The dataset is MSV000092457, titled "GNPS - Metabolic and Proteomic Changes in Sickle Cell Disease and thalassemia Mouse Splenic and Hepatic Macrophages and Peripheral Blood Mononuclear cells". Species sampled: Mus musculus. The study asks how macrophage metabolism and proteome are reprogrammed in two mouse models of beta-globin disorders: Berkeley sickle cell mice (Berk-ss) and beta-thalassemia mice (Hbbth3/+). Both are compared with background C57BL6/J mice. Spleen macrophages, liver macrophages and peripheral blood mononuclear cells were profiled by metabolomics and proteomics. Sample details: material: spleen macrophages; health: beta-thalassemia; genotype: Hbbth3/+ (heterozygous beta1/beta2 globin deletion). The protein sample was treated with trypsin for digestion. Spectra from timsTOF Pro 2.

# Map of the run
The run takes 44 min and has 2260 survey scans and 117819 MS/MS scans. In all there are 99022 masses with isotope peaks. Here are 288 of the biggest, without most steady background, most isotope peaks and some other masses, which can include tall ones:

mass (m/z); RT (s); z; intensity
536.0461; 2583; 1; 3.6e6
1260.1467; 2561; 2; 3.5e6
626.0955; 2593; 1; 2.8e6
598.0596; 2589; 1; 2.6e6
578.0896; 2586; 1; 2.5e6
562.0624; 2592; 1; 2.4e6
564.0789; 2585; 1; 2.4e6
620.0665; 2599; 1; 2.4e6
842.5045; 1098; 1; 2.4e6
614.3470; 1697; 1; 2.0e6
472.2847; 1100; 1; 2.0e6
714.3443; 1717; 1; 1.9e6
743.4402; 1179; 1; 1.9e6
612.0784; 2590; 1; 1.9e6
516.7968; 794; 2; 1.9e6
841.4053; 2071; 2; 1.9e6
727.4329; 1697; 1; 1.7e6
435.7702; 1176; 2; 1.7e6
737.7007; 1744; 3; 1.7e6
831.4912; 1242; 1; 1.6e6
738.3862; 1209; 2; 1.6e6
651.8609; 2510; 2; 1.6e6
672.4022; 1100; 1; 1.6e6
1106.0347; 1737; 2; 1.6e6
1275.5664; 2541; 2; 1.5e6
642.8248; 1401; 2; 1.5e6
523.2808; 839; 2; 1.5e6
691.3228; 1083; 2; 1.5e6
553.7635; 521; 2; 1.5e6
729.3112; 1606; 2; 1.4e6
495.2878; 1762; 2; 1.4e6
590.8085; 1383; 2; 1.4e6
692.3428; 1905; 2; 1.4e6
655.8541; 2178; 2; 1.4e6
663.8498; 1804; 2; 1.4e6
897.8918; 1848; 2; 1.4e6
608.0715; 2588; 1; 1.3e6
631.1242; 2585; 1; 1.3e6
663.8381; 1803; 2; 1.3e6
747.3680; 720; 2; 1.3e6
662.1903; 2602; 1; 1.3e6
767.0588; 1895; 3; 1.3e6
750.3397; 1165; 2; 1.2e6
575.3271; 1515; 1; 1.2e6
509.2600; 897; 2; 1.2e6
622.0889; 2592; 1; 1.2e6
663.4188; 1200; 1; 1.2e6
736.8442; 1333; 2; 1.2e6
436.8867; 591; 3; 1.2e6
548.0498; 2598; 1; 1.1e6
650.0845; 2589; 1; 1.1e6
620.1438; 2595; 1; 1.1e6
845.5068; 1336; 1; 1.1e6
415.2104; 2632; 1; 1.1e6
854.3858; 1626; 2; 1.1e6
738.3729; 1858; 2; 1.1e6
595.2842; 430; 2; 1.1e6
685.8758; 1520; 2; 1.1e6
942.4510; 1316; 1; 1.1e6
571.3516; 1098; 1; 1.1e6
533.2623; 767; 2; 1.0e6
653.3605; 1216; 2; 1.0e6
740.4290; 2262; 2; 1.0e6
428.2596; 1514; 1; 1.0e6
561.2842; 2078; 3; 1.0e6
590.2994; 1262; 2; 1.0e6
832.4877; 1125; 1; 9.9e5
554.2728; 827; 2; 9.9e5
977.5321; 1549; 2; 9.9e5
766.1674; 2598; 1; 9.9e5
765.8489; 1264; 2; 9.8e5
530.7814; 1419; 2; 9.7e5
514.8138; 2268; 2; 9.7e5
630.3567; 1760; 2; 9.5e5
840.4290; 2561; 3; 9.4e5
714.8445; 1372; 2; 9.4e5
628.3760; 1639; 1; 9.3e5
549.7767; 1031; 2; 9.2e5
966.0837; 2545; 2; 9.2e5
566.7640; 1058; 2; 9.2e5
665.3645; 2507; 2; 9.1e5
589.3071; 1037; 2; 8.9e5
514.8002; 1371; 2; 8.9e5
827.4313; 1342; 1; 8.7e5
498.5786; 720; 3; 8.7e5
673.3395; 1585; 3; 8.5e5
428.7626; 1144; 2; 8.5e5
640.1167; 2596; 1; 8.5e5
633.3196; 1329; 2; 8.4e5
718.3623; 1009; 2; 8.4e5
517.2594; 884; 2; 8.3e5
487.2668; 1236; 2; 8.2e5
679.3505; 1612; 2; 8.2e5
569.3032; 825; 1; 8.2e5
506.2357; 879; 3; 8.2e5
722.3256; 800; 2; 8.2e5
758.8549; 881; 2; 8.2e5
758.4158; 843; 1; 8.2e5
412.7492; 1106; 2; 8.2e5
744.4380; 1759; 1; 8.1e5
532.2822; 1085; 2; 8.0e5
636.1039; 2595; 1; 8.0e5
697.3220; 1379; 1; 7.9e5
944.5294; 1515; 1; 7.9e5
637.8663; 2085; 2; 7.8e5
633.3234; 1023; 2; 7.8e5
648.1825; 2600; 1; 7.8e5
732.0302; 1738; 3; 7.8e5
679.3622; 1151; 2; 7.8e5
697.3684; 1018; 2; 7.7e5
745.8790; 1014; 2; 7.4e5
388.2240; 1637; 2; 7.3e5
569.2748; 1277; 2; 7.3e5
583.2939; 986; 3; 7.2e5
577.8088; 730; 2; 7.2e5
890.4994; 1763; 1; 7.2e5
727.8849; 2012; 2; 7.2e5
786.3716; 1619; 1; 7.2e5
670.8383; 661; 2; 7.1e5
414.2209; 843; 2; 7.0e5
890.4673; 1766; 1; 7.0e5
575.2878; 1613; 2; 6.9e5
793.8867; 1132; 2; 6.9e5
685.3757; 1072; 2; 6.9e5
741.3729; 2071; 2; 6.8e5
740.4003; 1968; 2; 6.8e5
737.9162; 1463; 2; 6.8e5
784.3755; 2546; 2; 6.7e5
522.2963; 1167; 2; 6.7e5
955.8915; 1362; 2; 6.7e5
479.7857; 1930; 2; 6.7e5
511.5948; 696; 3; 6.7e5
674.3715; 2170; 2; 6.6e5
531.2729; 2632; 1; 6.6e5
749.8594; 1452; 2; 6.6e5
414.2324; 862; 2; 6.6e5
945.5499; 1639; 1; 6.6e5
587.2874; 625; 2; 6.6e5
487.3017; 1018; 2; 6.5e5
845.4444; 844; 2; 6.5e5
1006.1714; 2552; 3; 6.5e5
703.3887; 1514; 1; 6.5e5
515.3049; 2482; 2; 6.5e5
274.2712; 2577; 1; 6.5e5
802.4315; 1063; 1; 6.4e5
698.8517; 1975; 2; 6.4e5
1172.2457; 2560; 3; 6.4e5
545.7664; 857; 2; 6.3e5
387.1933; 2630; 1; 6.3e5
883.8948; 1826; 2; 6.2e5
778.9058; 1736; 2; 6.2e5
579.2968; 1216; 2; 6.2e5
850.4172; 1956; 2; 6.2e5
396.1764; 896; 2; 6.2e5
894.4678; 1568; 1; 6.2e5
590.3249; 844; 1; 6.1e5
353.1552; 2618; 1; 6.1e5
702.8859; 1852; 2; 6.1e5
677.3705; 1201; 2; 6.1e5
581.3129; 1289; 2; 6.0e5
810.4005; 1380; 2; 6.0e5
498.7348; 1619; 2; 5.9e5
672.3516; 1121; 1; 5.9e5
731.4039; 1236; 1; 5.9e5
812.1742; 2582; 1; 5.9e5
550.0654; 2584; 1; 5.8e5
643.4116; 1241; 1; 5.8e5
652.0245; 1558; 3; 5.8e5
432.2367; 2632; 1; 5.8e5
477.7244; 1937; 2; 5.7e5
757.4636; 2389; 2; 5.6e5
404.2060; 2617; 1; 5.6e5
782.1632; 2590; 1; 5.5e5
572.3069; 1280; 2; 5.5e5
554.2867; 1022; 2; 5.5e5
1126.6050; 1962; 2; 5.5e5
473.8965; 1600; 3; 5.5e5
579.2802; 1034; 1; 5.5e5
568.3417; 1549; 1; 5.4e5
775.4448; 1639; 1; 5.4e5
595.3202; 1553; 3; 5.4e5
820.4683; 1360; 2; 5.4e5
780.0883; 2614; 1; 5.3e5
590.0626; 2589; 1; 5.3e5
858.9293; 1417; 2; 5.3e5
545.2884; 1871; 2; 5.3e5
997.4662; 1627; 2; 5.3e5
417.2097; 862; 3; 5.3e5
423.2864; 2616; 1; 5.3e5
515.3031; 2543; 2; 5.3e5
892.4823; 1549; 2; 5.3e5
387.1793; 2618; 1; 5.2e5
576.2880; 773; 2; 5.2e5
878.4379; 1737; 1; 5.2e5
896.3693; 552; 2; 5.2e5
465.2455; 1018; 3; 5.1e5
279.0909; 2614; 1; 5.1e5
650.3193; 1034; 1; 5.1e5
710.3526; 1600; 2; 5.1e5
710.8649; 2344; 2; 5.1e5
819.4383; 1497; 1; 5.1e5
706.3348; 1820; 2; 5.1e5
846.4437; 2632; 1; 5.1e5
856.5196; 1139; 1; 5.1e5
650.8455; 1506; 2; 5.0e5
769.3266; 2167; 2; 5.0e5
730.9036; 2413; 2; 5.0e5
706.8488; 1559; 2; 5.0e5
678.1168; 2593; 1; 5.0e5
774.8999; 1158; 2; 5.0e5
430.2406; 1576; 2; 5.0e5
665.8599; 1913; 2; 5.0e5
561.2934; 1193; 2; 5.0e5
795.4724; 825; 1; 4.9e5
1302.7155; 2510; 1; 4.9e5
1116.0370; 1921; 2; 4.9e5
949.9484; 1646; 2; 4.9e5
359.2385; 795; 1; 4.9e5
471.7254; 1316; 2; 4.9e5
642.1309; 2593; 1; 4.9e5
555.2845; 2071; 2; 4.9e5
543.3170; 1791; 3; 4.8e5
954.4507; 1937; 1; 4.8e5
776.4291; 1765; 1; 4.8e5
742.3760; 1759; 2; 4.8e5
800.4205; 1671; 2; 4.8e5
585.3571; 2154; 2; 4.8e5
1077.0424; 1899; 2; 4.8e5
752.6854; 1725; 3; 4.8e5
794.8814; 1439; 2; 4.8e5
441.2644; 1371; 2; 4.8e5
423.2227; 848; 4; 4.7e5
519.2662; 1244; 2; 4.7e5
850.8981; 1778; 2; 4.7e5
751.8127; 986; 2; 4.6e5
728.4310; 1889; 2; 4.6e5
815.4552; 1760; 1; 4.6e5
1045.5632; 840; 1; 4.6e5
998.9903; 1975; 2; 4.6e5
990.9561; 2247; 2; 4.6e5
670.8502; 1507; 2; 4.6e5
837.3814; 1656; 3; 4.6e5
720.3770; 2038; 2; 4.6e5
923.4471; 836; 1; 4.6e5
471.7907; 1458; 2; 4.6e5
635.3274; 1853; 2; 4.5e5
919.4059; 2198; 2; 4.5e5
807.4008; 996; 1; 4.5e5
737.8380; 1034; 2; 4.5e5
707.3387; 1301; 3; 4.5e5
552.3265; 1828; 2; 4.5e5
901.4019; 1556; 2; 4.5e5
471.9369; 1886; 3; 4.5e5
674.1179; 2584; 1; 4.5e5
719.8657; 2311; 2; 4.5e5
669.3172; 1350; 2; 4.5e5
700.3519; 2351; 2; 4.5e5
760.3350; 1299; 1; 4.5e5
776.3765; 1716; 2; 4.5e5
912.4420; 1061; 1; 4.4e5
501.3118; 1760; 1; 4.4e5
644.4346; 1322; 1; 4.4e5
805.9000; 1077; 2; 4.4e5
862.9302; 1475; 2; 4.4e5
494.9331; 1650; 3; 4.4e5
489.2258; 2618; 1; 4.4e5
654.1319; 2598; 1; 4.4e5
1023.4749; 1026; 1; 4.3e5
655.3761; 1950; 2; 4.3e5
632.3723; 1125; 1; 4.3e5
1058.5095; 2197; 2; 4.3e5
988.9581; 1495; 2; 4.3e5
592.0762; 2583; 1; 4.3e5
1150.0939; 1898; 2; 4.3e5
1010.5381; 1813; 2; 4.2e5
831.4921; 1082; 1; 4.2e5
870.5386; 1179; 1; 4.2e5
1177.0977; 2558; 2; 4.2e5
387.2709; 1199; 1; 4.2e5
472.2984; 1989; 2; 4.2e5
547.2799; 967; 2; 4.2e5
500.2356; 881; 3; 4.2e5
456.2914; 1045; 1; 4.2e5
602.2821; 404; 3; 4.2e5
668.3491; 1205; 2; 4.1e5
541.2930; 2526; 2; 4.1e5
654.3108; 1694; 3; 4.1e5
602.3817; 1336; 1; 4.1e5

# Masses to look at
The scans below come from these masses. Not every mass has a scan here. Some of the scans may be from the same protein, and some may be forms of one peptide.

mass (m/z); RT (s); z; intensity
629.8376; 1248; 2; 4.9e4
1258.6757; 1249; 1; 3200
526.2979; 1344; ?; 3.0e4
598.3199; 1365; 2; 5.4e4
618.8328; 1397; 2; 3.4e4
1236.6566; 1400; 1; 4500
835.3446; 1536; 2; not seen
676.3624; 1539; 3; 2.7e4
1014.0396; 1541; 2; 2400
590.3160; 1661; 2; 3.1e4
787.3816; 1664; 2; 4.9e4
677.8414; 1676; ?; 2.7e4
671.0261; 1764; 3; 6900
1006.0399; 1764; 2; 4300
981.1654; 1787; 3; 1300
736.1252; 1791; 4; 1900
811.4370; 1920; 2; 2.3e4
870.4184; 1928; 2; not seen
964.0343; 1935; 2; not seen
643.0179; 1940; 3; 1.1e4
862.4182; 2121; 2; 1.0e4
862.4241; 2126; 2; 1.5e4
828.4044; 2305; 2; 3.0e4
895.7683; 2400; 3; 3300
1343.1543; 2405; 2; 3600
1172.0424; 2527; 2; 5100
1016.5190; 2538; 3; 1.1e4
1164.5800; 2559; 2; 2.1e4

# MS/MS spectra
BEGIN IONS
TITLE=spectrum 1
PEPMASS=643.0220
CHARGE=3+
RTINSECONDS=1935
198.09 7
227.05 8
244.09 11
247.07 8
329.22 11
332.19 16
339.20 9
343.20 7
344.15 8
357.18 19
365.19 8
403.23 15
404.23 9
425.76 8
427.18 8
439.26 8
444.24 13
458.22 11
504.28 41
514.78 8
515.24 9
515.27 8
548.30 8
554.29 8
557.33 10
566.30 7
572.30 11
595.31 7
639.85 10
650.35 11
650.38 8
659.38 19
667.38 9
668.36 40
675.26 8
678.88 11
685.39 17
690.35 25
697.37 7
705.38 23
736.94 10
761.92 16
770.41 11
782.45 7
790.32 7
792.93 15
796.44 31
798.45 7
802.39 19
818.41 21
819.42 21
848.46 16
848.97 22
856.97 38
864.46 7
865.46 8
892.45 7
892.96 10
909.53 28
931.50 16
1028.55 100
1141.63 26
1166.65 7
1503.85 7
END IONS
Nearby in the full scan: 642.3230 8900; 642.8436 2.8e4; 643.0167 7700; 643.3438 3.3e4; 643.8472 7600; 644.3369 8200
Possible identities:
#1 TIQDISKLPLQWTAGQK (99%)
Source protein: CD177 antigen (Cd177, Q8R2S8)
Identified fragments: int. ISK at 329.22, y3 at 332.19, b3 at 343.20, int. IQD at 357.18, y4 at 403.23, int. DISK at 444.24, b4 at 458.22, y5 at 504.28, y9++ at 514.78, y12++ at 678.88, y6 at 690.35, int. PLQWTA at 697.37, y14++ at 792.93, b14++ at 798.45, y7 at 818.41, y7 iso1 at 819.42, y15-NH3++ at 848.46, y15++ at 856.97, y8 at 931.50, y9 at 1028.55, y10 at 1141.63

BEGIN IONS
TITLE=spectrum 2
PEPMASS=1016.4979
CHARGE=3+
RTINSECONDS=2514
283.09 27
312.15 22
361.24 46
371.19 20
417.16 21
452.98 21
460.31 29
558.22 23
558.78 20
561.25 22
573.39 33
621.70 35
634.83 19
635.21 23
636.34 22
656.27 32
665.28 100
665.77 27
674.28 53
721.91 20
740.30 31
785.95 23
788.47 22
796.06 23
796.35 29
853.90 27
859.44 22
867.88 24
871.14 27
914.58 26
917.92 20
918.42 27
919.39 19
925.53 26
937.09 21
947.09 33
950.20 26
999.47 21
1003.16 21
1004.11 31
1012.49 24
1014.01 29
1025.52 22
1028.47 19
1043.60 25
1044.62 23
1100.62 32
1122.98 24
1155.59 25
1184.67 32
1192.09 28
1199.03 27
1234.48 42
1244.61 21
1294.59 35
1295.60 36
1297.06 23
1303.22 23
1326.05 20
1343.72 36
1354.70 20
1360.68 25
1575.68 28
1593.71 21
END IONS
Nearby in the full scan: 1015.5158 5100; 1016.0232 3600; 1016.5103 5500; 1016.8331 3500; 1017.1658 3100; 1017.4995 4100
Possible identities:
#1 IC[Carbamidomethyl]NVGEGC[Carbamidomethyl]QDTLMLIENGEQVNLVLTK (90%)
Source protein: CD177 antigen (Cd177, Q8R2S8)
Identified fragments: y3 at 361.24, y4 at 460.31, y5 at 573.39, b6-NH3 at 656.27, y8 at 914.58, y9 at 1043.60, y10 at 1100.62, b11 at 1234.48, y12 at 1343.72

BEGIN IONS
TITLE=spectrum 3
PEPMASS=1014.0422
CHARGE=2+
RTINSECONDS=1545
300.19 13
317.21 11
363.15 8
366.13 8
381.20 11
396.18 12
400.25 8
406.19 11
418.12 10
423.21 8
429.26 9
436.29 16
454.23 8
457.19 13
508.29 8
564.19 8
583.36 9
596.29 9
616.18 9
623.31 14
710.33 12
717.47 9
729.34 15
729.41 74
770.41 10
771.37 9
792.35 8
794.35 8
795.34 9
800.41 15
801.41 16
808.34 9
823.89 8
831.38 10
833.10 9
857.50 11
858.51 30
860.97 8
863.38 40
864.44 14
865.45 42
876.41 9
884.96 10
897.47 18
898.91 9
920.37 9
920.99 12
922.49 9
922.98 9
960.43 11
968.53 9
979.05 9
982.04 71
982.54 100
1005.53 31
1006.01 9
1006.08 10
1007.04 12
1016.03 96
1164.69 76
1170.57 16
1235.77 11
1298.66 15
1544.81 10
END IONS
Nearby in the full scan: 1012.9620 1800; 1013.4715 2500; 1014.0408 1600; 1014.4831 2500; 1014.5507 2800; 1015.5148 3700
Possible identities:
#1 VSIQGC[Carbamidomethyl]M[Oxidation]APPIKPLLGDSK (99%)
Source protein: CD177 antigen (Cd177, Q8R2S8)
Identified fragments: b3 at 300.19, y4 at 406.19, int. PPIK at 436.29, y7 at 729.41, b7 at 792.35, y15++ at 800.41, y8 at 857.50, b8 at 863.38, y16++ at 864.44, b17++ at 897.47, y17++ at 920.99, b9 at 960.43, precursor-CH4SO++ at 982.04, precursor-CH4SO++ iso1 at 982.54, precursor-NH3++ at 1005.53, y11 at 1164.69, b11 at 1170.57, b12 at 1298.66

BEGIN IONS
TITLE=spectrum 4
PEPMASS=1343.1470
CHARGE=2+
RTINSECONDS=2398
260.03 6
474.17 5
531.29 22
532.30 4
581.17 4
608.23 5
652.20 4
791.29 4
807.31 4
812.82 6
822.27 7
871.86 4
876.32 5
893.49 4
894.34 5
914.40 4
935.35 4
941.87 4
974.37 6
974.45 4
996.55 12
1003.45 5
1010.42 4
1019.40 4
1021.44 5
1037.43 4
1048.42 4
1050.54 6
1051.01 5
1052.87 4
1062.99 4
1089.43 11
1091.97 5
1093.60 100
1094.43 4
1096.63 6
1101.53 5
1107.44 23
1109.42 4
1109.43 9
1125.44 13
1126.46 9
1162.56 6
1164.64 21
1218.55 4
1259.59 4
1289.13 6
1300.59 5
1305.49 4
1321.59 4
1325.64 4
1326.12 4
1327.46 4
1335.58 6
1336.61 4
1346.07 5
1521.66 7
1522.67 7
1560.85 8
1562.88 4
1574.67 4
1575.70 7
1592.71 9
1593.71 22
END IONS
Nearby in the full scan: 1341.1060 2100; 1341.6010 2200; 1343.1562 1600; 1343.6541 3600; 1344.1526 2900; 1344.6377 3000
Possible identities:
#1 DFC[Carbamidomethyl]NDLSTTAPLWAPPPVTAPGTTR (90%)
Source protein: CD177 antigen (Cd177, Q8R2S8)
Identified fragments: y5 at 531.29, b5 at 652.20, b8-H2O at 935.35, y10 at 996.55, y11 at 1093.60, b10-H2O at 1107.44, b10 at 1125.44, y12 at 1164.64, b12 at 1335.58, b13 at 1521.66, b13 iso1 at 1522.67, y15 at 1560.85, b14-H2O at 1574.67, b14-NH3 at 1575.70, b14 at 1592.71

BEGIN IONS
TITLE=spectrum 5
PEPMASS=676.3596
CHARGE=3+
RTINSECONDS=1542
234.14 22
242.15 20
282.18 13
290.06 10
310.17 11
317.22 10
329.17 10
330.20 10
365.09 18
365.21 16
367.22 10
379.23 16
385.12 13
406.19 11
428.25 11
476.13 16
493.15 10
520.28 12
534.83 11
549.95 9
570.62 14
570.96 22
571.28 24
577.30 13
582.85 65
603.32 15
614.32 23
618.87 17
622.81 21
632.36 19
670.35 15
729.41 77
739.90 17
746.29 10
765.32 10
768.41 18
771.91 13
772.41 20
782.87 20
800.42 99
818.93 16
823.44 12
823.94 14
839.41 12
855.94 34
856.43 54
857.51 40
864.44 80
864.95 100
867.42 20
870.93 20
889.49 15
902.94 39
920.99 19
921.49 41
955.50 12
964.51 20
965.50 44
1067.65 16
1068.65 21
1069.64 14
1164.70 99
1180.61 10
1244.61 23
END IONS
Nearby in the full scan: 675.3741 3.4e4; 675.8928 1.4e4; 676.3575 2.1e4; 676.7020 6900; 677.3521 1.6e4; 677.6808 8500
The same neutral mass as scan 3, in a different charge state and at about the same time. Shared peaks include that scan's y4, y7, y8, y11, y15++, y16++ and y17++.
Possible identities:
#1 VSIQGC[Carbamidomethyl]M[Oxidation]APPIKPLLGDSK (99%)
Source protein: CD177 antigen (Cd177, Q8R2S8)
Identified fragments: y2 at 234.14, int. IQ at 242.15, b3-H2O at 282.18, y7++ at 365.21, int. APPI at 379.23, y4 at 406.19, b4 at 428.25, int. QGC[Carbamidomethyl]M[Oxidation] at 493.15, y11++ at 582.85, y17+++ at 614.32, y6 at 632.36, precursor-H2O+++ at 670.35, y7 at 729.41, y15-CH4SO++ at 768.41, y14++ at 771.91, y14++ iso1 at 772.41, y15++ at 800.42, y16-NH3++ at 855.94, y8 at 857.51, y16++ at 864.44, y16++ iso1 at 864.95, y17++ at 920.99, y17++ iso1 at 921.49, y18-H2O++ at 955.50, y18++ at 964.51, y10 at 1067.65, y10 iso1 at 1068.65, y11 at 1164.70

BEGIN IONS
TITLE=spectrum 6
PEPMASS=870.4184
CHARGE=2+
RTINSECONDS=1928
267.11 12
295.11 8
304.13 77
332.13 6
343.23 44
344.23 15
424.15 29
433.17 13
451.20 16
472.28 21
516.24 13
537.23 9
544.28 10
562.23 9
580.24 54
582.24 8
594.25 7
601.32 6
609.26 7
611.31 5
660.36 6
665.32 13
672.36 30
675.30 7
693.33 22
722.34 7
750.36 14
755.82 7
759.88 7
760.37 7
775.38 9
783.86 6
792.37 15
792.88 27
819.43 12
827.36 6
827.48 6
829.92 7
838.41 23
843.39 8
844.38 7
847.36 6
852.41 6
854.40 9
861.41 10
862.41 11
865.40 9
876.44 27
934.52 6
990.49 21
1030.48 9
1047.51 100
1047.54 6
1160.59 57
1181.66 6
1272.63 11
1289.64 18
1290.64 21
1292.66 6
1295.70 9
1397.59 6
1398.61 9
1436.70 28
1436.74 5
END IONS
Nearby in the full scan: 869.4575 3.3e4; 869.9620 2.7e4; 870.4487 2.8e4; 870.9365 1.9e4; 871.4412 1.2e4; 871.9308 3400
Possible identities:
#1 GVM[Oxidation]FELGNGFAEEPVK (99%)
Source protein: CD177 antigen (Cd177, Q8R2S8)
Identified fragments: int. M[Oxidation]F at 295.11, b3 at 304.13, y3 at 343.23, int. M[Oxidation]FE at 424.15, b4 at 451.20, y4 at 472.28, b5-CH4SO at 516.24, int. M[Oxidation]FEL at 537.23, b5-H2O at 562.23, b5 at 580.24, y5 at 601.32, y6 at 672.36, b6 at 693.33, y14-CH4SO++ at 760.37, y14-NH3++ at 783.86, y14++ at 792.37, y14++ iso1 at 792.88, y7 at 819.43, b8-NH3 at 847.36, precursor-H2O++ at 861.41, y8 at 876.44, y9 at 990.49, y10-NH3 at 1030.48, y10 at 1047.51, y11 at 1160.59, y12 at 1289.64, y12 iso1 at 1290.64, b13 at 1397.59, y13 at 1436.70

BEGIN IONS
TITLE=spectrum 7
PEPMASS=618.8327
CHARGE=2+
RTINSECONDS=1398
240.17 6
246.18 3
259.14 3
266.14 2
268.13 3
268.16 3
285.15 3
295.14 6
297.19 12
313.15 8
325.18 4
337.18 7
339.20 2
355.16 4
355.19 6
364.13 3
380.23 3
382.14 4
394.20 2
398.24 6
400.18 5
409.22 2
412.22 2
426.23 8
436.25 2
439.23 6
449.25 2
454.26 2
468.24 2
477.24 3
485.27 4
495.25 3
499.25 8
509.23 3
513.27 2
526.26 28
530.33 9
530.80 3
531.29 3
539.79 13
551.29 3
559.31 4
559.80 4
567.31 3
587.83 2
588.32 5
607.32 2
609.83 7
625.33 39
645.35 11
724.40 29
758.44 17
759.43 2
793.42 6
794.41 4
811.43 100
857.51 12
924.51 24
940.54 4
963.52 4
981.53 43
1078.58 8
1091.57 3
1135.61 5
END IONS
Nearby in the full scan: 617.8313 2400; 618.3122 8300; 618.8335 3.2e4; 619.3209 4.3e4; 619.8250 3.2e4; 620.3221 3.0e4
Possible identities:
#1 TGPGLSVVSYTR (99%)
Source protein: CD177 antigen (Cd177, Q8R2S8)
Identified fragments: y2-NH3 at 259.14, int. PGL at 268.16, a4 at 285.15, b4-H2O at 295.14, b4 at 313.15, int. PGLS at 355.19, a5 at 398.24, b5 at 426.23, y3 at 439.23, int. PGLSV at 454.26, a6 at 485.27, b6-H2O at 495.25, y4-NH3 at 509.23, b6 at 513.27, y4 at 526.26, y10-H2O++ at 530.80, y10++ at 539.79, y11-H2O++ at 559.31, y11-NH3++ at 559.80, y5-H2O at 607.32, precursor-H2O++ at 609.83, y5 at 625.33, y6 at 724.40, y7-H2O at 793.42, y7-NH3 at 794.41, y7 at 811.43, y8 at 924.51, y9-H2O at 963.52, y9 at 981.53, y10 at 1078.58, y11 at 1135.61
Apparently also in the isolation window: FSM[Oxidation]VIDNGIVK, 2+, precursor 619.82. Ions: y2 at 246.18, b3 at 382.14, y5 at 530.33, y6 at 645.35, y7 at 758.44, y8 at 857.51, y10 at 1091.57

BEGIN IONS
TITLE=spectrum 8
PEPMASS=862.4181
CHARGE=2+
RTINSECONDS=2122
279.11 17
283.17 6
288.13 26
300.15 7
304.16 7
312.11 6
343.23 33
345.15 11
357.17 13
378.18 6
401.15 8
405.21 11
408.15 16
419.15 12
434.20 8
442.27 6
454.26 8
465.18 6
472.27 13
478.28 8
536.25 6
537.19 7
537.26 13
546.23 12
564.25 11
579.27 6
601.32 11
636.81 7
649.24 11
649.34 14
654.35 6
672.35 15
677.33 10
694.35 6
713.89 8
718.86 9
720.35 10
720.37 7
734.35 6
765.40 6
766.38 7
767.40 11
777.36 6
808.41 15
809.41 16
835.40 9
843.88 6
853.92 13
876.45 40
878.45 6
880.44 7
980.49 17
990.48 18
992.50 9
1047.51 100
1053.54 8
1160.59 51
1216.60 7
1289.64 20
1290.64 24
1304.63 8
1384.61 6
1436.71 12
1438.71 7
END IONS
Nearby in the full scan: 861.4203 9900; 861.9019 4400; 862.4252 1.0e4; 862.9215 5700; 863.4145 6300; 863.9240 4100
Relative to scan 6, this peptide measures about 16.00 Da lighter. The peaks in common include scan 6's y5, y6, y8, y9, y10, y11, y12 and y13. Moved by the same mass: that scan's b3 to 288.13, b5 to 564.25, b6 to 677.33.
Possible identities:
#1 GVMFELGNGFAEEPVK (99%)
Source protein: CD177 antigen (Cd177, Q8R2S8)
Identified fragments: int. MF at 279.11, b3 at 288.13, y3 at 343.23, int. VMF at 378.18, y4 at 472.27, a5 at 536.25, b5-H2O at 546.23, b5 at 564.25, y5 at 601.32, y12-NH3++ at 636.81, a6 at 649.34, y6-H2O at 654.35, y6 at 672.35, b6 at 677.33, y13++ at 718.86, b7 at 734.35, precursor-NH3++ at 853.92, y8 at 876.45, y9 at 990.48, y10 at 1047.51, y11 at 1160.59, y12 at 1289.64, y12 iso1 at 1290.64, y13 at 1436.71

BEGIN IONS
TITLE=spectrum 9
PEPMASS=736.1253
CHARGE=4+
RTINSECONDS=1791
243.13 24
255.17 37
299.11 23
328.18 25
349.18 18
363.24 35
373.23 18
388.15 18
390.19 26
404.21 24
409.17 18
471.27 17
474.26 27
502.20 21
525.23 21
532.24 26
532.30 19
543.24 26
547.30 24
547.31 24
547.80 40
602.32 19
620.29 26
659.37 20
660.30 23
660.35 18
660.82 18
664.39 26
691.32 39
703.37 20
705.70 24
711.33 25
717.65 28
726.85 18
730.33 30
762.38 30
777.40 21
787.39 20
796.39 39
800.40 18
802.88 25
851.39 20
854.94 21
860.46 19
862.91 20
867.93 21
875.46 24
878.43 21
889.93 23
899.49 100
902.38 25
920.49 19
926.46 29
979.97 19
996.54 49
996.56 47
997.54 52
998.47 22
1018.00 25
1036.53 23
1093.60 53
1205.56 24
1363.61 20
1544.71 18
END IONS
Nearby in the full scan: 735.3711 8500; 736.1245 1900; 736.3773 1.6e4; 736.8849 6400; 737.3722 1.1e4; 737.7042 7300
Possible identities:
#1 KKDFC[Carbamidomethyl]NDLSTTAPLWAPPPVTAPGTTR (90%)
Source protein: CD177 antigen (Cd177, Q8R2S8)
Identified fragments: y11++ at 547.30, y6 at 602.32, b12++ at 691.32, y7 at 703.37, b14-H2O++ at 787.39, b14++ at 796.39, y9 at 899.49, y10 at 996.54, y10 iso1 at 997.54, y11 at 1093.60, b12-H2O at 1363.61

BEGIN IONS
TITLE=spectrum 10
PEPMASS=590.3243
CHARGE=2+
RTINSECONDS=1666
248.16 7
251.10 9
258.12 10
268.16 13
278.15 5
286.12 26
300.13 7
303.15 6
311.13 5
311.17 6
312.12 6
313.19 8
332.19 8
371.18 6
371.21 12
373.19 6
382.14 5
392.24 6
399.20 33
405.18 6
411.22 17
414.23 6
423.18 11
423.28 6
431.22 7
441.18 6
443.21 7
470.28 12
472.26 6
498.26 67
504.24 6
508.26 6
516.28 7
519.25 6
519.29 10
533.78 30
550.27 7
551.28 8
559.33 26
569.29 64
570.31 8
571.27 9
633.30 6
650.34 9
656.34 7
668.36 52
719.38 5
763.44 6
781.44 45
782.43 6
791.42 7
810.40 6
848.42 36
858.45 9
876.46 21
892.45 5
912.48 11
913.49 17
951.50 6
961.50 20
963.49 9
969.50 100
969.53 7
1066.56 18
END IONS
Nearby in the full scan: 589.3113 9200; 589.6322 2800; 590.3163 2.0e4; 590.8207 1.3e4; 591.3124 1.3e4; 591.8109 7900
Possible identities:
#1 LPGMLVASYTK (99%)
Source protein: CD177 antigen (Cd177, Q8R2S8)
Identified fragments: y2 at 248.16, int. SY at 251.10, b3 at 268.16, int. PGM at 286.12, b4 at 399.20, y3 at 411.22, int. ASYT at 423.18, y4 at 498.26, y10++ at 533.78, y5-H2O at 551.28, y5 at 569.29, y6-H2O at 650.34, y6 at 668.36, y7-H2O at 763.44, y7 at 781.44, y8 at 912.48, y9-H2O at 951.50, y9 at 969.50, y10 at 1066.56

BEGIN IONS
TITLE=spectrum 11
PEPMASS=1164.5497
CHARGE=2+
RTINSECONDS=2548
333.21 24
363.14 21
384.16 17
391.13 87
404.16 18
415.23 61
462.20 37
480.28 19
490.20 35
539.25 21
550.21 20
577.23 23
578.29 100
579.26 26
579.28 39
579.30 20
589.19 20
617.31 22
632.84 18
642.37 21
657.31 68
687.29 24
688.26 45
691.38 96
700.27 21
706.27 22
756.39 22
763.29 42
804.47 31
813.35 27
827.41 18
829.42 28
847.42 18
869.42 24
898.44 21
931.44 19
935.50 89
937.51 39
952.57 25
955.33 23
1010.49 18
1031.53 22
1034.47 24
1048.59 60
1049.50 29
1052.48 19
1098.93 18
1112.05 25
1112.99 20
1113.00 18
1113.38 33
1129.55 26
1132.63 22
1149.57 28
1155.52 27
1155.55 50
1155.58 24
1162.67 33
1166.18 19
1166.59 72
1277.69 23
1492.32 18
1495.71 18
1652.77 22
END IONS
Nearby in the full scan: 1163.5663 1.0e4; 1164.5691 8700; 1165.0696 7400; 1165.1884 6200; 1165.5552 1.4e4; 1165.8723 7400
Possible identities:
#1 TC[Carbamidomethyl]EVSEGC[Carbamidomethyl]QDLIMLLYNGPK at M+1 (98%)
Source protein: CD177 antigen (Cd177, Q8R2S8)
Identified fragments: a3 at 363.14, b3 at 391.13, y4 at 415.23, a4 at 462.20, b4 at 490.20, b5 at 577.23, y5 at 578.29, b6-H2O at 688.26, y6 at 691.38, b6 at 706.27, b7 at 763.29, y8 at 935.50, y9 at 1048.59, precursor-NH3++ at 1155.52

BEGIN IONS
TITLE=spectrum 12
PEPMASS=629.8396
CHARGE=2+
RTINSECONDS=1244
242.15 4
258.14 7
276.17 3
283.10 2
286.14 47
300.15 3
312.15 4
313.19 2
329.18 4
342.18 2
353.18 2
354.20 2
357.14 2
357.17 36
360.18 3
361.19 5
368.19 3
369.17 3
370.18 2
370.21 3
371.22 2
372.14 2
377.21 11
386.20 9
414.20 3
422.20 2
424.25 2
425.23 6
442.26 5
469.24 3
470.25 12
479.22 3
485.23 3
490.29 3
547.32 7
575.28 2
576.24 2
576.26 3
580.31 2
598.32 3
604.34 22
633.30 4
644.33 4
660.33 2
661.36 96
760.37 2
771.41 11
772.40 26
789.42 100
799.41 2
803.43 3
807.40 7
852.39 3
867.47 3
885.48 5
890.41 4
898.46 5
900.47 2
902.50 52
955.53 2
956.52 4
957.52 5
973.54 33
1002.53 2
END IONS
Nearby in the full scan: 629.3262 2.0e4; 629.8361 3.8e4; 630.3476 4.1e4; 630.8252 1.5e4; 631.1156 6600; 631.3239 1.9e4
Possible identities:
#1 GDIALQGGGLTTR (99%)
Source protein: CD177 antigen (Cd177, Q8R2S8)
Identified fragments: int. LQ at 242.15, a3 at 258.14, y2 at 276.17, b3 at 286.14, int. DIA at 300.15, a4 at 329.18, b4 at 357.17, y3-NH3 at 360.18, y3 at 377.21, y8-H2O++ at 386.20, a5 at 442.26, b5 at 470.25, y4 at 490.29, y5 at 547.32, b6-H2O at 580.31, b6 at 598.32, y6 at 604.34, y7-NH3 at 644.33, y7 at 661.36, y8-H2O at 771.41, y8-NH3 at 772.40, y8 at 789.42, y9-NH3 at 885.48, y9 at 902.50, y10-H2O at 955.53, y10-NH3 at 956.52, y10-NH3 iso1 at 957.52, y10 at 973.54

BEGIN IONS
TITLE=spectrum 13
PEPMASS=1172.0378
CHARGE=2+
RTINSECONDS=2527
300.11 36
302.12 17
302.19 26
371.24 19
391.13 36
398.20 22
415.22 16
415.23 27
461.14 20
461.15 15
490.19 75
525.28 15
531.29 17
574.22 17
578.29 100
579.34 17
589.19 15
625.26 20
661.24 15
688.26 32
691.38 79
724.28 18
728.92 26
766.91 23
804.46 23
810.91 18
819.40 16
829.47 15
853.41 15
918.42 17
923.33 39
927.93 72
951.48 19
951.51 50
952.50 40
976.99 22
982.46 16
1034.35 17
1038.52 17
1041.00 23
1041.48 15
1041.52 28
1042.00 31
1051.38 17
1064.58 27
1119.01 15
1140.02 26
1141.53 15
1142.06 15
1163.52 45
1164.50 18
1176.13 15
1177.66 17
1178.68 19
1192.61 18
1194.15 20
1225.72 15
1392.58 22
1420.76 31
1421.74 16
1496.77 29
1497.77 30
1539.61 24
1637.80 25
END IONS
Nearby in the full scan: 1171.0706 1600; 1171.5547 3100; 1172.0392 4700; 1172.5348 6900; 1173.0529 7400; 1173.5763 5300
Possible identities:
#1 TC[Carbamidomethyl]EVSEGC[Carbamidomethyl]QDLIM[Oxidation]LLYNGPK (99%)
Source protein: CD177 antigen (Cd177, Q8R2S8)
Identified fragments: b3 at 391.13, y4-NH3 at 398.20, y4 at 415.23, b4 at 490.19, y5 at 578.29, b6-H2O at 688.26, y6 at 691.38, y7 at 804.46, y14++ at 819.40, y16-H2O++ at 918.42, b8 at 923.33, y8 at 951.51, y17++ at 976.99, b9-NH3 at 1034.35, y18++ at 1041.48, b9 at 1051.38, y9 at 1064.58, precursor-NH3++ at 1163.52, y10 at 1177.66, b12 at 1392.58, y12 at 1420.76, b13 at 1539.61, y14 at 1637.80

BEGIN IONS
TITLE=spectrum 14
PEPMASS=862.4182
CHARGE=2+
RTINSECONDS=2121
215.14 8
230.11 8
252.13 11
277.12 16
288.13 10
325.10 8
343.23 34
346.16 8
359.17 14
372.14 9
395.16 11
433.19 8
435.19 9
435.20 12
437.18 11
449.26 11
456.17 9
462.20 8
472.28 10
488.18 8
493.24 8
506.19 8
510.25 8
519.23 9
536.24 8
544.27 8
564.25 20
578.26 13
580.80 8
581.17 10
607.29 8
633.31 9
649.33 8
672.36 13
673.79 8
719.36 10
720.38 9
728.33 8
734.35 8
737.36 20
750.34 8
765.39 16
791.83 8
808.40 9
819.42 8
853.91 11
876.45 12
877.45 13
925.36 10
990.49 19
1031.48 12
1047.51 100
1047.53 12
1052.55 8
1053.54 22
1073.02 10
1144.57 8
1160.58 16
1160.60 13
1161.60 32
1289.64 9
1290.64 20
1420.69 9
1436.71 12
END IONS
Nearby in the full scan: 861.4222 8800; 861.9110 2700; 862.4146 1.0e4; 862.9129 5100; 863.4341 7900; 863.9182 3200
Same precursor as scan 8 and at about the same time. Shared peaks include scan 8's y4, y6, y8, y9, y10, y11, y12 and y13.
Possible identities:
#1 GVMFELGNGFAEEPVK (99%)
Source protein: CD177 antigen (Cd177, Q8R2S8)
Identified fragments: b3 at 288.13, y3 at 343.23, b4 at 435.20, y4 at 472.28, b5 at 564.25, y11++ at 580.80, y6 at 672.36, b7 at 734.35, y7 at 819.42, precursor-NH3++ at 853.91, y8 at 876.45, y8 iso1 at 877.45, y9 at 990.49, y10 at 1047.51, y11 at 1160.60, y12 at 1289.64, y13 at 1436.71

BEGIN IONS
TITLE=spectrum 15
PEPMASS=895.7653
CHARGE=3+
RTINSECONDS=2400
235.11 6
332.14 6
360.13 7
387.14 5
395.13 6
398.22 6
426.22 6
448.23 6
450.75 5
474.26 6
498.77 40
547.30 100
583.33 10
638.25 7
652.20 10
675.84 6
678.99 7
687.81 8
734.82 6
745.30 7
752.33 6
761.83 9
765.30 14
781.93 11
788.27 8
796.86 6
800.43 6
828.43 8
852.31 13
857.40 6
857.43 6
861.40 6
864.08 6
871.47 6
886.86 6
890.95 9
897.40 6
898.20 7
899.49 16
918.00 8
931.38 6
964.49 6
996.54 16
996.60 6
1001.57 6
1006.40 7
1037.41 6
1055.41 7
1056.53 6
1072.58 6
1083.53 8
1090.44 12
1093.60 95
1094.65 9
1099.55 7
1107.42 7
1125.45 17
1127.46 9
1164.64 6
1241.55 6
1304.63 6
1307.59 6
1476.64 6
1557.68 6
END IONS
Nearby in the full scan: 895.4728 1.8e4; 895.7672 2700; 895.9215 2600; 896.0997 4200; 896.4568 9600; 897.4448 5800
The same neutral mass as scan 4, at another charge and at about the same time. The peaks in common include scan 4's b5, b10, y10, y11 and y12.
Possible identities:
#1 DFC[Carbamidomethyl]NDLSTTAPLWAPPPVTAPGTTR (90%)
Source protein: CD177 antigen (Cd177, Q8R2S8)
Identified fragments: a2 at 235.11, a3 at 395.13, y10++ at 498.77, y11++ at 547.30, b5 at 652.20, b6 at 765.30, b7 at 852.31, y24+++ at 857.43, y9 at 899.49, y10 at 996.54, b9-NH3 at 1037.41, y11 at 1093.60, b10-H2O at 1107.42, b10 at 1125.45, y12 at 1164.64

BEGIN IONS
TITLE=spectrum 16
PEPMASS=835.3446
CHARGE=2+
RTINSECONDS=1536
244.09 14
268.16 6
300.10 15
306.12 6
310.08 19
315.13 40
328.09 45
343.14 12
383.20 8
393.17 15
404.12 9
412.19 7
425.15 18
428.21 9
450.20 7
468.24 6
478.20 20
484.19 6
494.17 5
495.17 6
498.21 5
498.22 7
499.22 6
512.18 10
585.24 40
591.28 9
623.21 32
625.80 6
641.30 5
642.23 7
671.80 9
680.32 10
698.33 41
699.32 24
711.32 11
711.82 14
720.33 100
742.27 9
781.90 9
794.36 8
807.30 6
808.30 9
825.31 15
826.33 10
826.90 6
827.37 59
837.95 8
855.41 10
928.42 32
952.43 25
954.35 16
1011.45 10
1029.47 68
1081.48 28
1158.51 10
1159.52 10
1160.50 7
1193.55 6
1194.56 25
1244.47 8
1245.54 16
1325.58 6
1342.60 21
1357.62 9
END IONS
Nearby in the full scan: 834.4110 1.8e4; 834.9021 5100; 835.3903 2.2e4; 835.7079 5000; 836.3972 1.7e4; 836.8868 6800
Possible identities:
#1 C[Pyro-carbamidomethyl]SPPSETTELSC[Carbamidomethyl]YR (75%)
Source protein: CD177 antigen (Cd177, Q8R2S8), if the peptide is right
Identified fragments: a3 at 300.10, b3-H2O at 310.08, b3 at 328.09, b4 at 425.15, a5 at 484.19, b5-H2O at 494.17, y3 at 498.21, b5 at 512.18, y4 at 585.24, b6-H2O at 623.21, y11++ at 671.80, y5-H2O at 680.32, y5 at 698.33, y12-H2O++ at 711.32, y12-NH3++ at 711.82, y12++ at 720.33, b7 at 742.27, b8-H2O at 825.31, precursor-H2O++ at 826.33, y6 at 827.37, y7 at 928.42, b9-H2O at 954.35, y8-H2O at 1011.45, y8 at 1029.47, y9 at 1158.51, y9 iso1 at 1159.52, y10 at 1245.54, y11-NH3 at 1325.58, y11 at 1342.60

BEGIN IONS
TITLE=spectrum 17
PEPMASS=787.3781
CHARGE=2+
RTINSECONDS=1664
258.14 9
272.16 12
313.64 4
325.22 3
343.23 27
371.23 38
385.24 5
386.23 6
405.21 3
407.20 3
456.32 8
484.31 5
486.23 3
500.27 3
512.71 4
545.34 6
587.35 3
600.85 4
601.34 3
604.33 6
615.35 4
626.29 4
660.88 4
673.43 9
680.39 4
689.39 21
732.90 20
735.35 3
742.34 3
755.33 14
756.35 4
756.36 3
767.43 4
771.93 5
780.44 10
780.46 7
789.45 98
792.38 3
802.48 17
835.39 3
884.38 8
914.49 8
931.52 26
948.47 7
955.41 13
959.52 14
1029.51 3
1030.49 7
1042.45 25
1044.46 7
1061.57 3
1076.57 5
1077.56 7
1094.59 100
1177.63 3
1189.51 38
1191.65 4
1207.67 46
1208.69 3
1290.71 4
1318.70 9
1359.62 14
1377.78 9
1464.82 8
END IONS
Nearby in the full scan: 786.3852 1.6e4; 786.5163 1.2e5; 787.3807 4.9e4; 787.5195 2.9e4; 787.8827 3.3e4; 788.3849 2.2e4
Possible identities:
#1 TIGIFSAEESSNYR (99%)
Source protein: CD177 antigen (Cd177, Q8R2S8)
Identified fragments: b3 at 272.16, b4 at 385.24, b6-H2O at 601.34, y5 at 626.29, y7 at 884.38, b9 at 948.47, y8 at 955.41, y9 at 1042.45, y10 at 1189.51, y12 at 1359.62

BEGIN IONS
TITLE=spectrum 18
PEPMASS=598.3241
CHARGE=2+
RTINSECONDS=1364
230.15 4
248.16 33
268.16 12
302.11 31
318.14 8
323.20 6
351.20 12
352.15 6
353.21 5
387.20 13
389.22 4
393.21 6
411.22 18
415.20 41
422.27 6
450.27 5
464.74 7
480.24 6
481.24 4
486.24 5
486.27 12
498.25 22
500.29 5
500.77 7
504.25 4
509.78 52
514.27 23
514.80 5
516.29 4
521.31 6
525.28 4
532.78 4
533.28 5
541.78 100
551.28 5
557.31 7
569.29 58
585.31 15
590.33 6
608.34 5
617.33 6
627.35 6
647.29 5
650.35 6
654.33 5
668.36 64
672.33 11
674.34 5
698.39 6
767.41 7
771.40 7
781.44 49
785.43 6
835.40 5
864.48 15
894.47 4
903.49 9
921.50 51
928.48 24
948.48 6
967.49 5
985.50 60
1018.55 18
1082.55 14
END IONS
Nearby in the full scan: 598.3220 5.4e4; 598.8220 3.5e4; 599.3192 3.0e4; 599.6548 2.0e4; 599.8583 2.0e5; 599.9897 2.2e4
Against scan 10, the neutral mass is about 16.00 Da heavier. Shared peaks include scan 10's b3, y2, y3, y4, y5, y6 and y7. Shifted by that mass, divided by the ion's charge: scan 10's b4 to 415.20, y8 to 928.48, y9 to 985.50, y10 to 1082.55, y10++ to 541.78.
Possible identities:
#1 LPGM[Oxidation]LVASYTK (99%)
Source protein: CD177 antigen (Cd177, Q8R2S8)
Identified fragments: y2-H2O at 230.15, y2 at 248.16, b3 at 268.16, int. PGM[Oxidation] at 302.11, int. GM[Oxidation]L at 318.14, b4-CH4SO at 351.20, int. SYT at 352.15, a4 at 387.20, y3-H2O at 393.21, y3 at 411.22, b4 at 415.20, y8++ at 464.74, y4-H2O at 480.24, y4 at 498.25, y10-CH4SO++ at 509.78, int. PGM[Oxidation]LV at 514.27, y10-H2O++ at 532.78, y10++ at 541.78, y5-H2O at 551.28, y5 at 569.29, int. PGM[Oxidation]LVA at 585.31, b6 at 627.35, y6-H2O at 650.35, y6 at 668.36, b7 at 698.39, b8-H2O at 767.41, y7 at 781.44, b8 at 785.43, y8-CH4SO at 864.48, y9-CH4SO at 921.50, y8 at 928.48, b9 at 948.48, y9-H2O at 967.49, y9 at 985.50, y10-CH4SO at 1018.55, y10 at 1082.55

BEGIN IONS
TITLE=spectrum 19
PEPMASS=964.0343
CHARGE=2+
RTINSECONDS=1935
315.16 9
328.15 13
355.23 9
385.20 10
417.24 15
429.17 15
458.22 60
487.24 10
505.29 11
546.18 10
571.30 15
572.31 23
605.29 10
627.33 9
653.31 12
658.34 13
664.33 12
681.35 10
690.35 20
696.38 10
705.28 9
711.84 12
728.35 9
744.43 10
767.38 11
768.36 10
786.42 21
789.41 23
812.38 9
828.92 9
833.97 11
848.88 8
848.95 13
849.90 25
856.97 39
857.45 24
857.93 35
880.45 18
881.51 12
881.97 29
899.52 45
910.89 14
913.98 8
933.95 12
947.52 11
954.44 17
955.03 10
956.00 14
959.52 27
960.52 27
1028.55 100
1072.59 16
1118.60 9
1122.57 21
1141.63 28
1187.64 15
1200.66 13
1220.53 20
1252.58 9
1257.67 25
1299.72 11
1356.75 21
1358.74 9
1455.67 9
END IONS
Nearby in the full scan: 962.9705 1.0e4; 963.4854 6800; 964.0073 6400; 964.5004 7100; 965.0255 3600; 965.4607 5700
Same neutral mass as scan 1, at another charge and at about the same time. Recurring here: that scan's b4, y6, y9, y10 and y15++.
Possible identities:
#1 TIQDISKLPLQWTAGQK (90%)
Source protein: CD177 antigen (Cd177, Q8R2S8)
Identified fragments: y3-NH3 at 315.16, b4 at 458.22, y5-NH3 at 487.24, b5 at 571.30, b6 at 658.34, y6 at 690.35, b7 at 786.42, y15++ at 856.97, b8-H2O at 881.51, b16-H2O++ at 881.97, b8 at 899.52, precursor-H2O++ at 955.03, y9 at 1028.55, y10 at 1141.63, y12 at 1356.75

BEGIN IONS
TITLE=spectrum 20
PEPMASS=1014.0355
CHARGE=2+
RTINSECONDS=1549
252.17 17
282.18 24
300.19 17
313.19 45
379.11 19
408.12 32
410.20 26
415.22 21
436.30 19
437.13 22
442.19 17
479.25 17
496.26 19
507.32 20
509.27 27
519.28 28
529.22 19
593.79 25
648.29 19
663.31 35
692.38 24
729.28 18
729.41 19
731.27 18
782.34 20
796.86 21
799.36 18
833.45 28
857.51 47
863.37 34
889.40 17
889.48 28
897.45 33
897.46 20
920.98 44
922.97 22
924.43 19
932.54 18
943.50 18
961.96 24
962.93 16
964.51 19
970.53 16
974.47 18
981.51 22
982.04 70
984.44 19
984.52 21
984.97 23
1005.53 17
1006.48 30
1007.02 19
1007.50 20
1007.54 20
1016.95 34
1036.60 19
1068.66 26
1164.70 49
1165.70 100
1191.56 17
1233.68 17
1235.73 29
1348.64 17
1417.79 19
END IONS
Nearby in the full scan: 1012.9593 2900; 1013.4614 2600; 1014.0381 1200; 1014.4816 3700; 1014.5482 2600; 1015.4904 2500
The same neutral mass as scan 5, in a different charge state and at about the same time. The peaks in common include scan 5's y7, y8, y11, y17++ and y18++.
Possible identities:
#1 VSIQGC[Carbamidomethyl]M[Oxidation]APPIKPLLGDSK (99%)
Source protein: CD177 antigen (Cd177, Q8R2S8)
Identified fragments: b3-H2O at 282.18, b3 at 300.19, int. C[Carbamidomethyl]M[Oxidation]A at 379.11, y5 at 519.28, y7 at 729.41, y8 at 857.51, b8 at 863.37, b17++ at 897.46, y17++ at 920.98, y18++ at 964.51, precursor-CH4SO++ at 982.04, precursor-NH3++ at 1005.53, y11 at 1164.70, y12 at 1235.73

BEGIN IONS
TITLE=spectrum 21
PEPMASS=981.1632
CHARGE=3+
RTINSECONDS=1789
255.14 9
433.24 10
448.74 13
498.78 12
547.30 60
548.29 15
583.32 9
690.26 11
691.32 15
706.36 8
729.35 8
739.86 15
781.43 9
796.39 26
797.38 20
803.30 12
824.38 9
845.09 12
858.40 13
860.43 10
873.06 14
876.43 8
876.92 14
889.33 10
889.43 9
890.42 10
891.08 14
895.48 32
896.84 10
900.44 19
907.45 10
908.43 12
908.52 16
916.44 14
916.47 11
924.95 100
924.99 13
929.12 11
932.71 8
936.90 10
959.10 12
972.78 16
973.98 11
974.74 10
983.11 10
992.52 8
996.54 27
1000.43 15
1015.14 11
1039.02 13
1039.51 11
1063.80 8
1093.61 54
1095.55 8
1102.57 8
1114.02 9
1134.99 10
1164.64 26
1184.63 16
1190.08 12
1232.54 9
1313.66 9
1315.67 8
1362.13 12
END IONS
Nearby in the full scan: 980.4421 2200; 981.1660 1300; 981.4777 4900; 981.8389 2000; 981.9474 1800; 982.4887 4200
Same neutral mass as scan 9, at another charge and at about the same time. The peaks in common include scan 9's b12++, b14++, y10, y11 and y11++.
Possible identities:
#1 KKDFC[Carbamidomethyl]NDLSTTAPLWAPPPVTAPGTTR (60%)
Source protein: CD177 antigen (Cd177, Q8R2S8), if the peptide is right
Identified fragments: y10++ at 498.78, y11++ at 547.30, b12++ at 691.32, b13++ at 739.86, b14++ at 796.39, b15++ at 889.43, b16-NH3++ at 916.44, b16++ at 924.95, y10 at 996.54, y11 at 1093.61, y12 at 1164.64

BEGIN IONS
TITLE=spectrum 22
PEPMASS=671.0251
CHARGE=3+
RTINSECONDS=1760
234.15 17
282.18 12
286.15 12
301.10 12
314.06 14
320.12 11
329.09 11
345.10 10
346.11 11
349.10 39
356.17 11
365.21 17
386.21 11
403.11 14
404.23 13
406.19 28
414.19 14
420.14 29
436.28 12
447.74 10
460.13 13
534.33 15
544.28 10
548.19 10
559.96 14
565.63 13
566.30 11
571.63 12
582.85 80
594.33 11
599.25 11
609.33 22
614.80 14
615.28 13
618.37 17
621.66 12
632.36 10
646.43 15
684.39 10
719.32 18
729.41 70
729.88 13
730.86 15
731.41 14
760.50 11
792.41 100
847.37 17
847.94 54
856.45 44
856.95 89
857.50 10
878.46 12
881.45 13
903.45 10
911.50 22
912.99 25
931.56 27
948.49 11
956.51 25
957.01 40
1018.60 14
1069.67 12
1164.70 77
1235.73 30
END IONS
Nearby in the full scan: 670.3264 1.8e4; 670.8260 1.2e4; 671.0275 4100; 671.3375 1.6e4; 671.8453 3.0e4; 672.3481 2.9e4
Compared with scan 20, the neutral mass is about 16.00 Da lighter. Recurring here: scan 20's y7, y8, y11 and y12. Shifted by that mass, divided by the ion's charge: scan 20's b8 to 847.37, y17++ to 912.99, y18++ to 956.51.
Possible identities:
#1 VSIQGC[Carbamidomethyl]MAPPIKPLLGDSK (99%)
Source protein: CD177 antigen (Cd177, Q8R2S8)
Identified fragments: y2 at 234.15, b3-H2O at 282.18, int. GC[Carbamidomethyl]M at 349.10, y7++ at 365.21, int. SIQG at 386.21, y4 at 406.19, int. GC[Carbamidomethyl]MA at 420.14, y10++ at 534.33, y11++ at 582.85, y12++ at 618.37, y6 at 632.36, int. PPIKPL at 646.43, y7 at 729.41, y15++ at 792.41, b8 at 847.37, y16-NH3++ at 847.94, y16++ at 856.45, y16++ iso1 at 856.95, y8 at 857.50, y17++ at 912.99, y18++ at 956.51, y18++ iso1 at 957.01, y11 at 1164.70, y12 at 1235.73

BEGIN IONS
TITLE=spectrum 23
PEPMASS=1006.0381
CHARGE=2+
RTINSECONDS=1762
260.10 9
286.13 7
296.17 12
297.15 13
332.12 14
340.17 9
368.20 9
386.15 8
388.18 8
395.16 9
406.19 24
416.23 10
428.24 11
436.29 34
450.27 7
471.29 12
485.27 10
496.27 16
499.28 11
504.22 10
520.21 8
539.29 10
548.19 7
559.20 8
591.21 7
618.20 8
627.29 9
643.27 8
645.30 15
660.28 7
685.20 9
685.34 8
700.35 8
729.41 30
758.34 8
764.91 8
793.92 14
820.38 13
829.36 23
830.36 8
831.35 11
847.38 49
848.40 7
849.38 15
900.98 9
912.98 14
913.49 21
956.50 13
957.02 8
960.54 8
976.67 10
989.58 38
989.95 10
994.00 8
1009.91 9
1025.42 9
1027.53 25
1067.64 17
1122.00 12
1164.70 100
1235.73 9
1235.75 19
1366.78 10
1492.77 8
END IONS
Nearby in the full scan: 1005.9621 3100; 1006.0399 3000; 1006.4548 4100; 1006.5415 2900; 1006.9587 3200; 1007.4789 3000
Same neutral mass as scan 22, in a different charge state and at about the same time. Recurring here: that scan's b8, y4, y7, y11, y12, y17++ and y18++.
Possible identities:
#1 VSIQGC[Carbamidomethyl]MAPPIKPLLGDSK (99%)
Source protein: CD177 antigen (Cd177, Q8R2S8)
Identified fragments: y4-H2O at 388.18, y4 at 406.19, b4 at 428.24, b5 at 485.27, int. PLLGD at 496.27, b6-H2O at 627.29, b6 at 645.30, y7 at 729.41, b7-H2O at 758.34, b8-H2O at 829.36, b8-NH3 at 830.36, b8 at 847.38, y17++ at 912.98, y17++ iso1 at 913.49, y18++ at 956.50, y10 at 1067.64, y11 at 1164.70, y12 at 1235.73, y13 at 1366.78

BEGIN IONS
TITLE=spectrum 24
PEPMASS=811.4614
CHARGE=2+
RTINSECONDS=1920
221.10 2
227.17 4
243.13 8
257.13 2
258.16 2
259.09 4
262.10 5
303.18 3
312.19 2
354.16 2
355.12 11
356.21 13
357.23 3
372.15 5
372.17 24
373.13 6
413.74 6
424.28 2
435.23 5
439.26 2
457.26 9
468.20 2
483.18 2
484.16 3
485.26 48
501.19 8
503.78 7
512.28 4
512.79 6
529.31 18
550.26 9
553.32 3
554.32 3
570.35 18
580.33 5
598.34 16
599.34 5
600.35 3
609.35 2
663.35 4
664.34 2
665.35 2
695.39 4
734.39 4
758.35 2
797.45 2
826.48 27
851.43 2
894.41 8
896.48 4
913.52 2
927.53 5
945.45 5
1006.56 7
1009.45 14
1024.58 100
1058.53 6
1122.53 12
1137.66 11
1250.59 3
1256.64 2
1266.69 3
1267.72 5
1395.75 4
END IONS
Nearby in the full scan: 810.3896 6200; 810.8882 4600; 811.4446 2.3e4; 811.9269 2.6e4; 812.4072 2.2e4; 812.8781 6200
Possible identities:
#1 ILEELPTPTVPGSLR (99%)
Source protein: CD177 antigen (Cd177, Q8R2S8)
Identified fragments: b2 at 227.17, int. LE at 243.13, int. EE at 259.09, int. LPT at 312.19, int. LEE-H2O at 354.16, b3 at 356.21, y3-H2O at 357.23, int. LEE at 372.17, y8++ at 413.74, a4 at 457.26, b4 at 485.26, y10-H2O++ at 503.78, y5-NH3 at 512.28, y10++ at 512.79, y5 at 529.31, a5 at 570.35, b5-H2O at 580.33, b5 at 598.34, b6 at 695.39, y8 at 826.48, y9 at 927.53, y10-H2O at 1006.56, y10 at 1024.58, y11 at 1137.66, y12 at 1266.69, y13 at 1395.75

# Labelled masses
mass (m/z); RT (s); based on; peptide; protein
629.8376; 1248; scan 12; GDIALQGGGLTTR; Cd177
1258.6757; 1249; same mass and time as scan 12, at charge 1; GDIALQGGGLTTR; Cd177
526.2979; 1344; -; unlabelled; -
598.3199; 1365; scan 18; LPGM[Oxidation]LVASYTK; Cd177
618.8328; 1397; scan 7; TGPGLSVVSYTR; Cd177
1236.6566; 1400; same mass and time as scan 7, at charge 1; TGPGLSVVSYTR; Cd177
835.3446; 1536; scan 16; C[Pyro-carbamidomethyl]SPPSETTELSC[Carbamidomethyl]YR (uncertain); Cd177, if the peptide is right
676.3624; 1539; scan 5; VSIQGC[Carbamidomethyl]M[Oxidation]APPIKPLLGDSK; Cd177
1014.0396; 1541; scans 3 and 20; VSIQGC[Carbamidomethyl]M[Oxidation]APPIKPLLGDSK; Cd177
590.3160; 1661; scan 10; LPGMLVASYTK; Cd177
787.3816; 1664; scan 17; TIGIFSAEESSNYR; Cd177
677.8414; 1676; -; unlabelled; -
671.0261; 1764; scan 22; VSIQGC[Carbamidomethyl]MAPPIKPLLGDSK; Cd177
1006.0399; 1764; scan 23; VSIQGC[Carbamidomethyl]MAPPIKPLLGDSK; Cd177
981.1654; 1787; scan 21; KKDFC[Carbamidomethyl]NDLSTTAPLWAPPPVTAPGTTR (uncertain); Cd177, if the peptide is right
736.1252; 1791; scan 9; KKDFC[Carbamidomethyl]NDLSTTAPLWAPPPVTAPGTTR; Cd177
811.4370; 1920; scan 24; ILEELPTPTVPGSLR; Cd177
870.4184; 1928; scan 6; GVM[Oxidation]FELGNGFAEEPVK; Cd177
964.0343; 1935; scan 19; TIQDISKLPLQWTAGQK; Cd177
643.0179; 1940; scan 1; TIQDISKLPLQWTAGQK; Cd177
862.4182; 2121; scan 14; GVMFELGNGFAEEPVK; Cd177
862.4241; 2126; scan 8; GVMFELGNGFAEEPVK; Cd177
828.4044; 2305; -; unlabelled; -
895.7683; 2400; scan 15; DFC[Carbamidomethyl]NDLSTTAPLWAPPPVTAPGTTR; Cd177
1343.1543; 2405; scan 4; DFC[Carbamidomethyl]NDLSTTAPLWAPPPVTAPGTTR; Cd177
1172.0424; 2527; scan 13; TC[Carbamidomethyl]EVSEGC[Carbamidomethyl]QDLIM[Oxidation]LLYNGPK; Cd177
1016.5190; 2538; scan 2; IC[Carbamidomethyl]NVGEGC[Carbamidomethyl]QDTLMLIENGEQVNLVLTK; Cd177
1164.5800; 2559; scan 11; TC[Carbamidomethyl]EVSEGC[Carbamidomethyl]QDLIMLLYNGPK at M+1; Cd177

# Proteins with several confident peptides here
- Scans 1, 2, 3, 4, 5, 6, 7, 8, 9, 10, 11, 12, 13, 14, 15, 17, 18, 19, 20, 22, 23 and 24: 12 peptides of CD177 antigen (Cd177, Q8R2S8). These scans cover residues 49-68, 92-103, 119-133, 409-452, 484-510, 594-609, 662-672 and 733-778 of its 817 residues. Scans 16 and 21 may belong here too.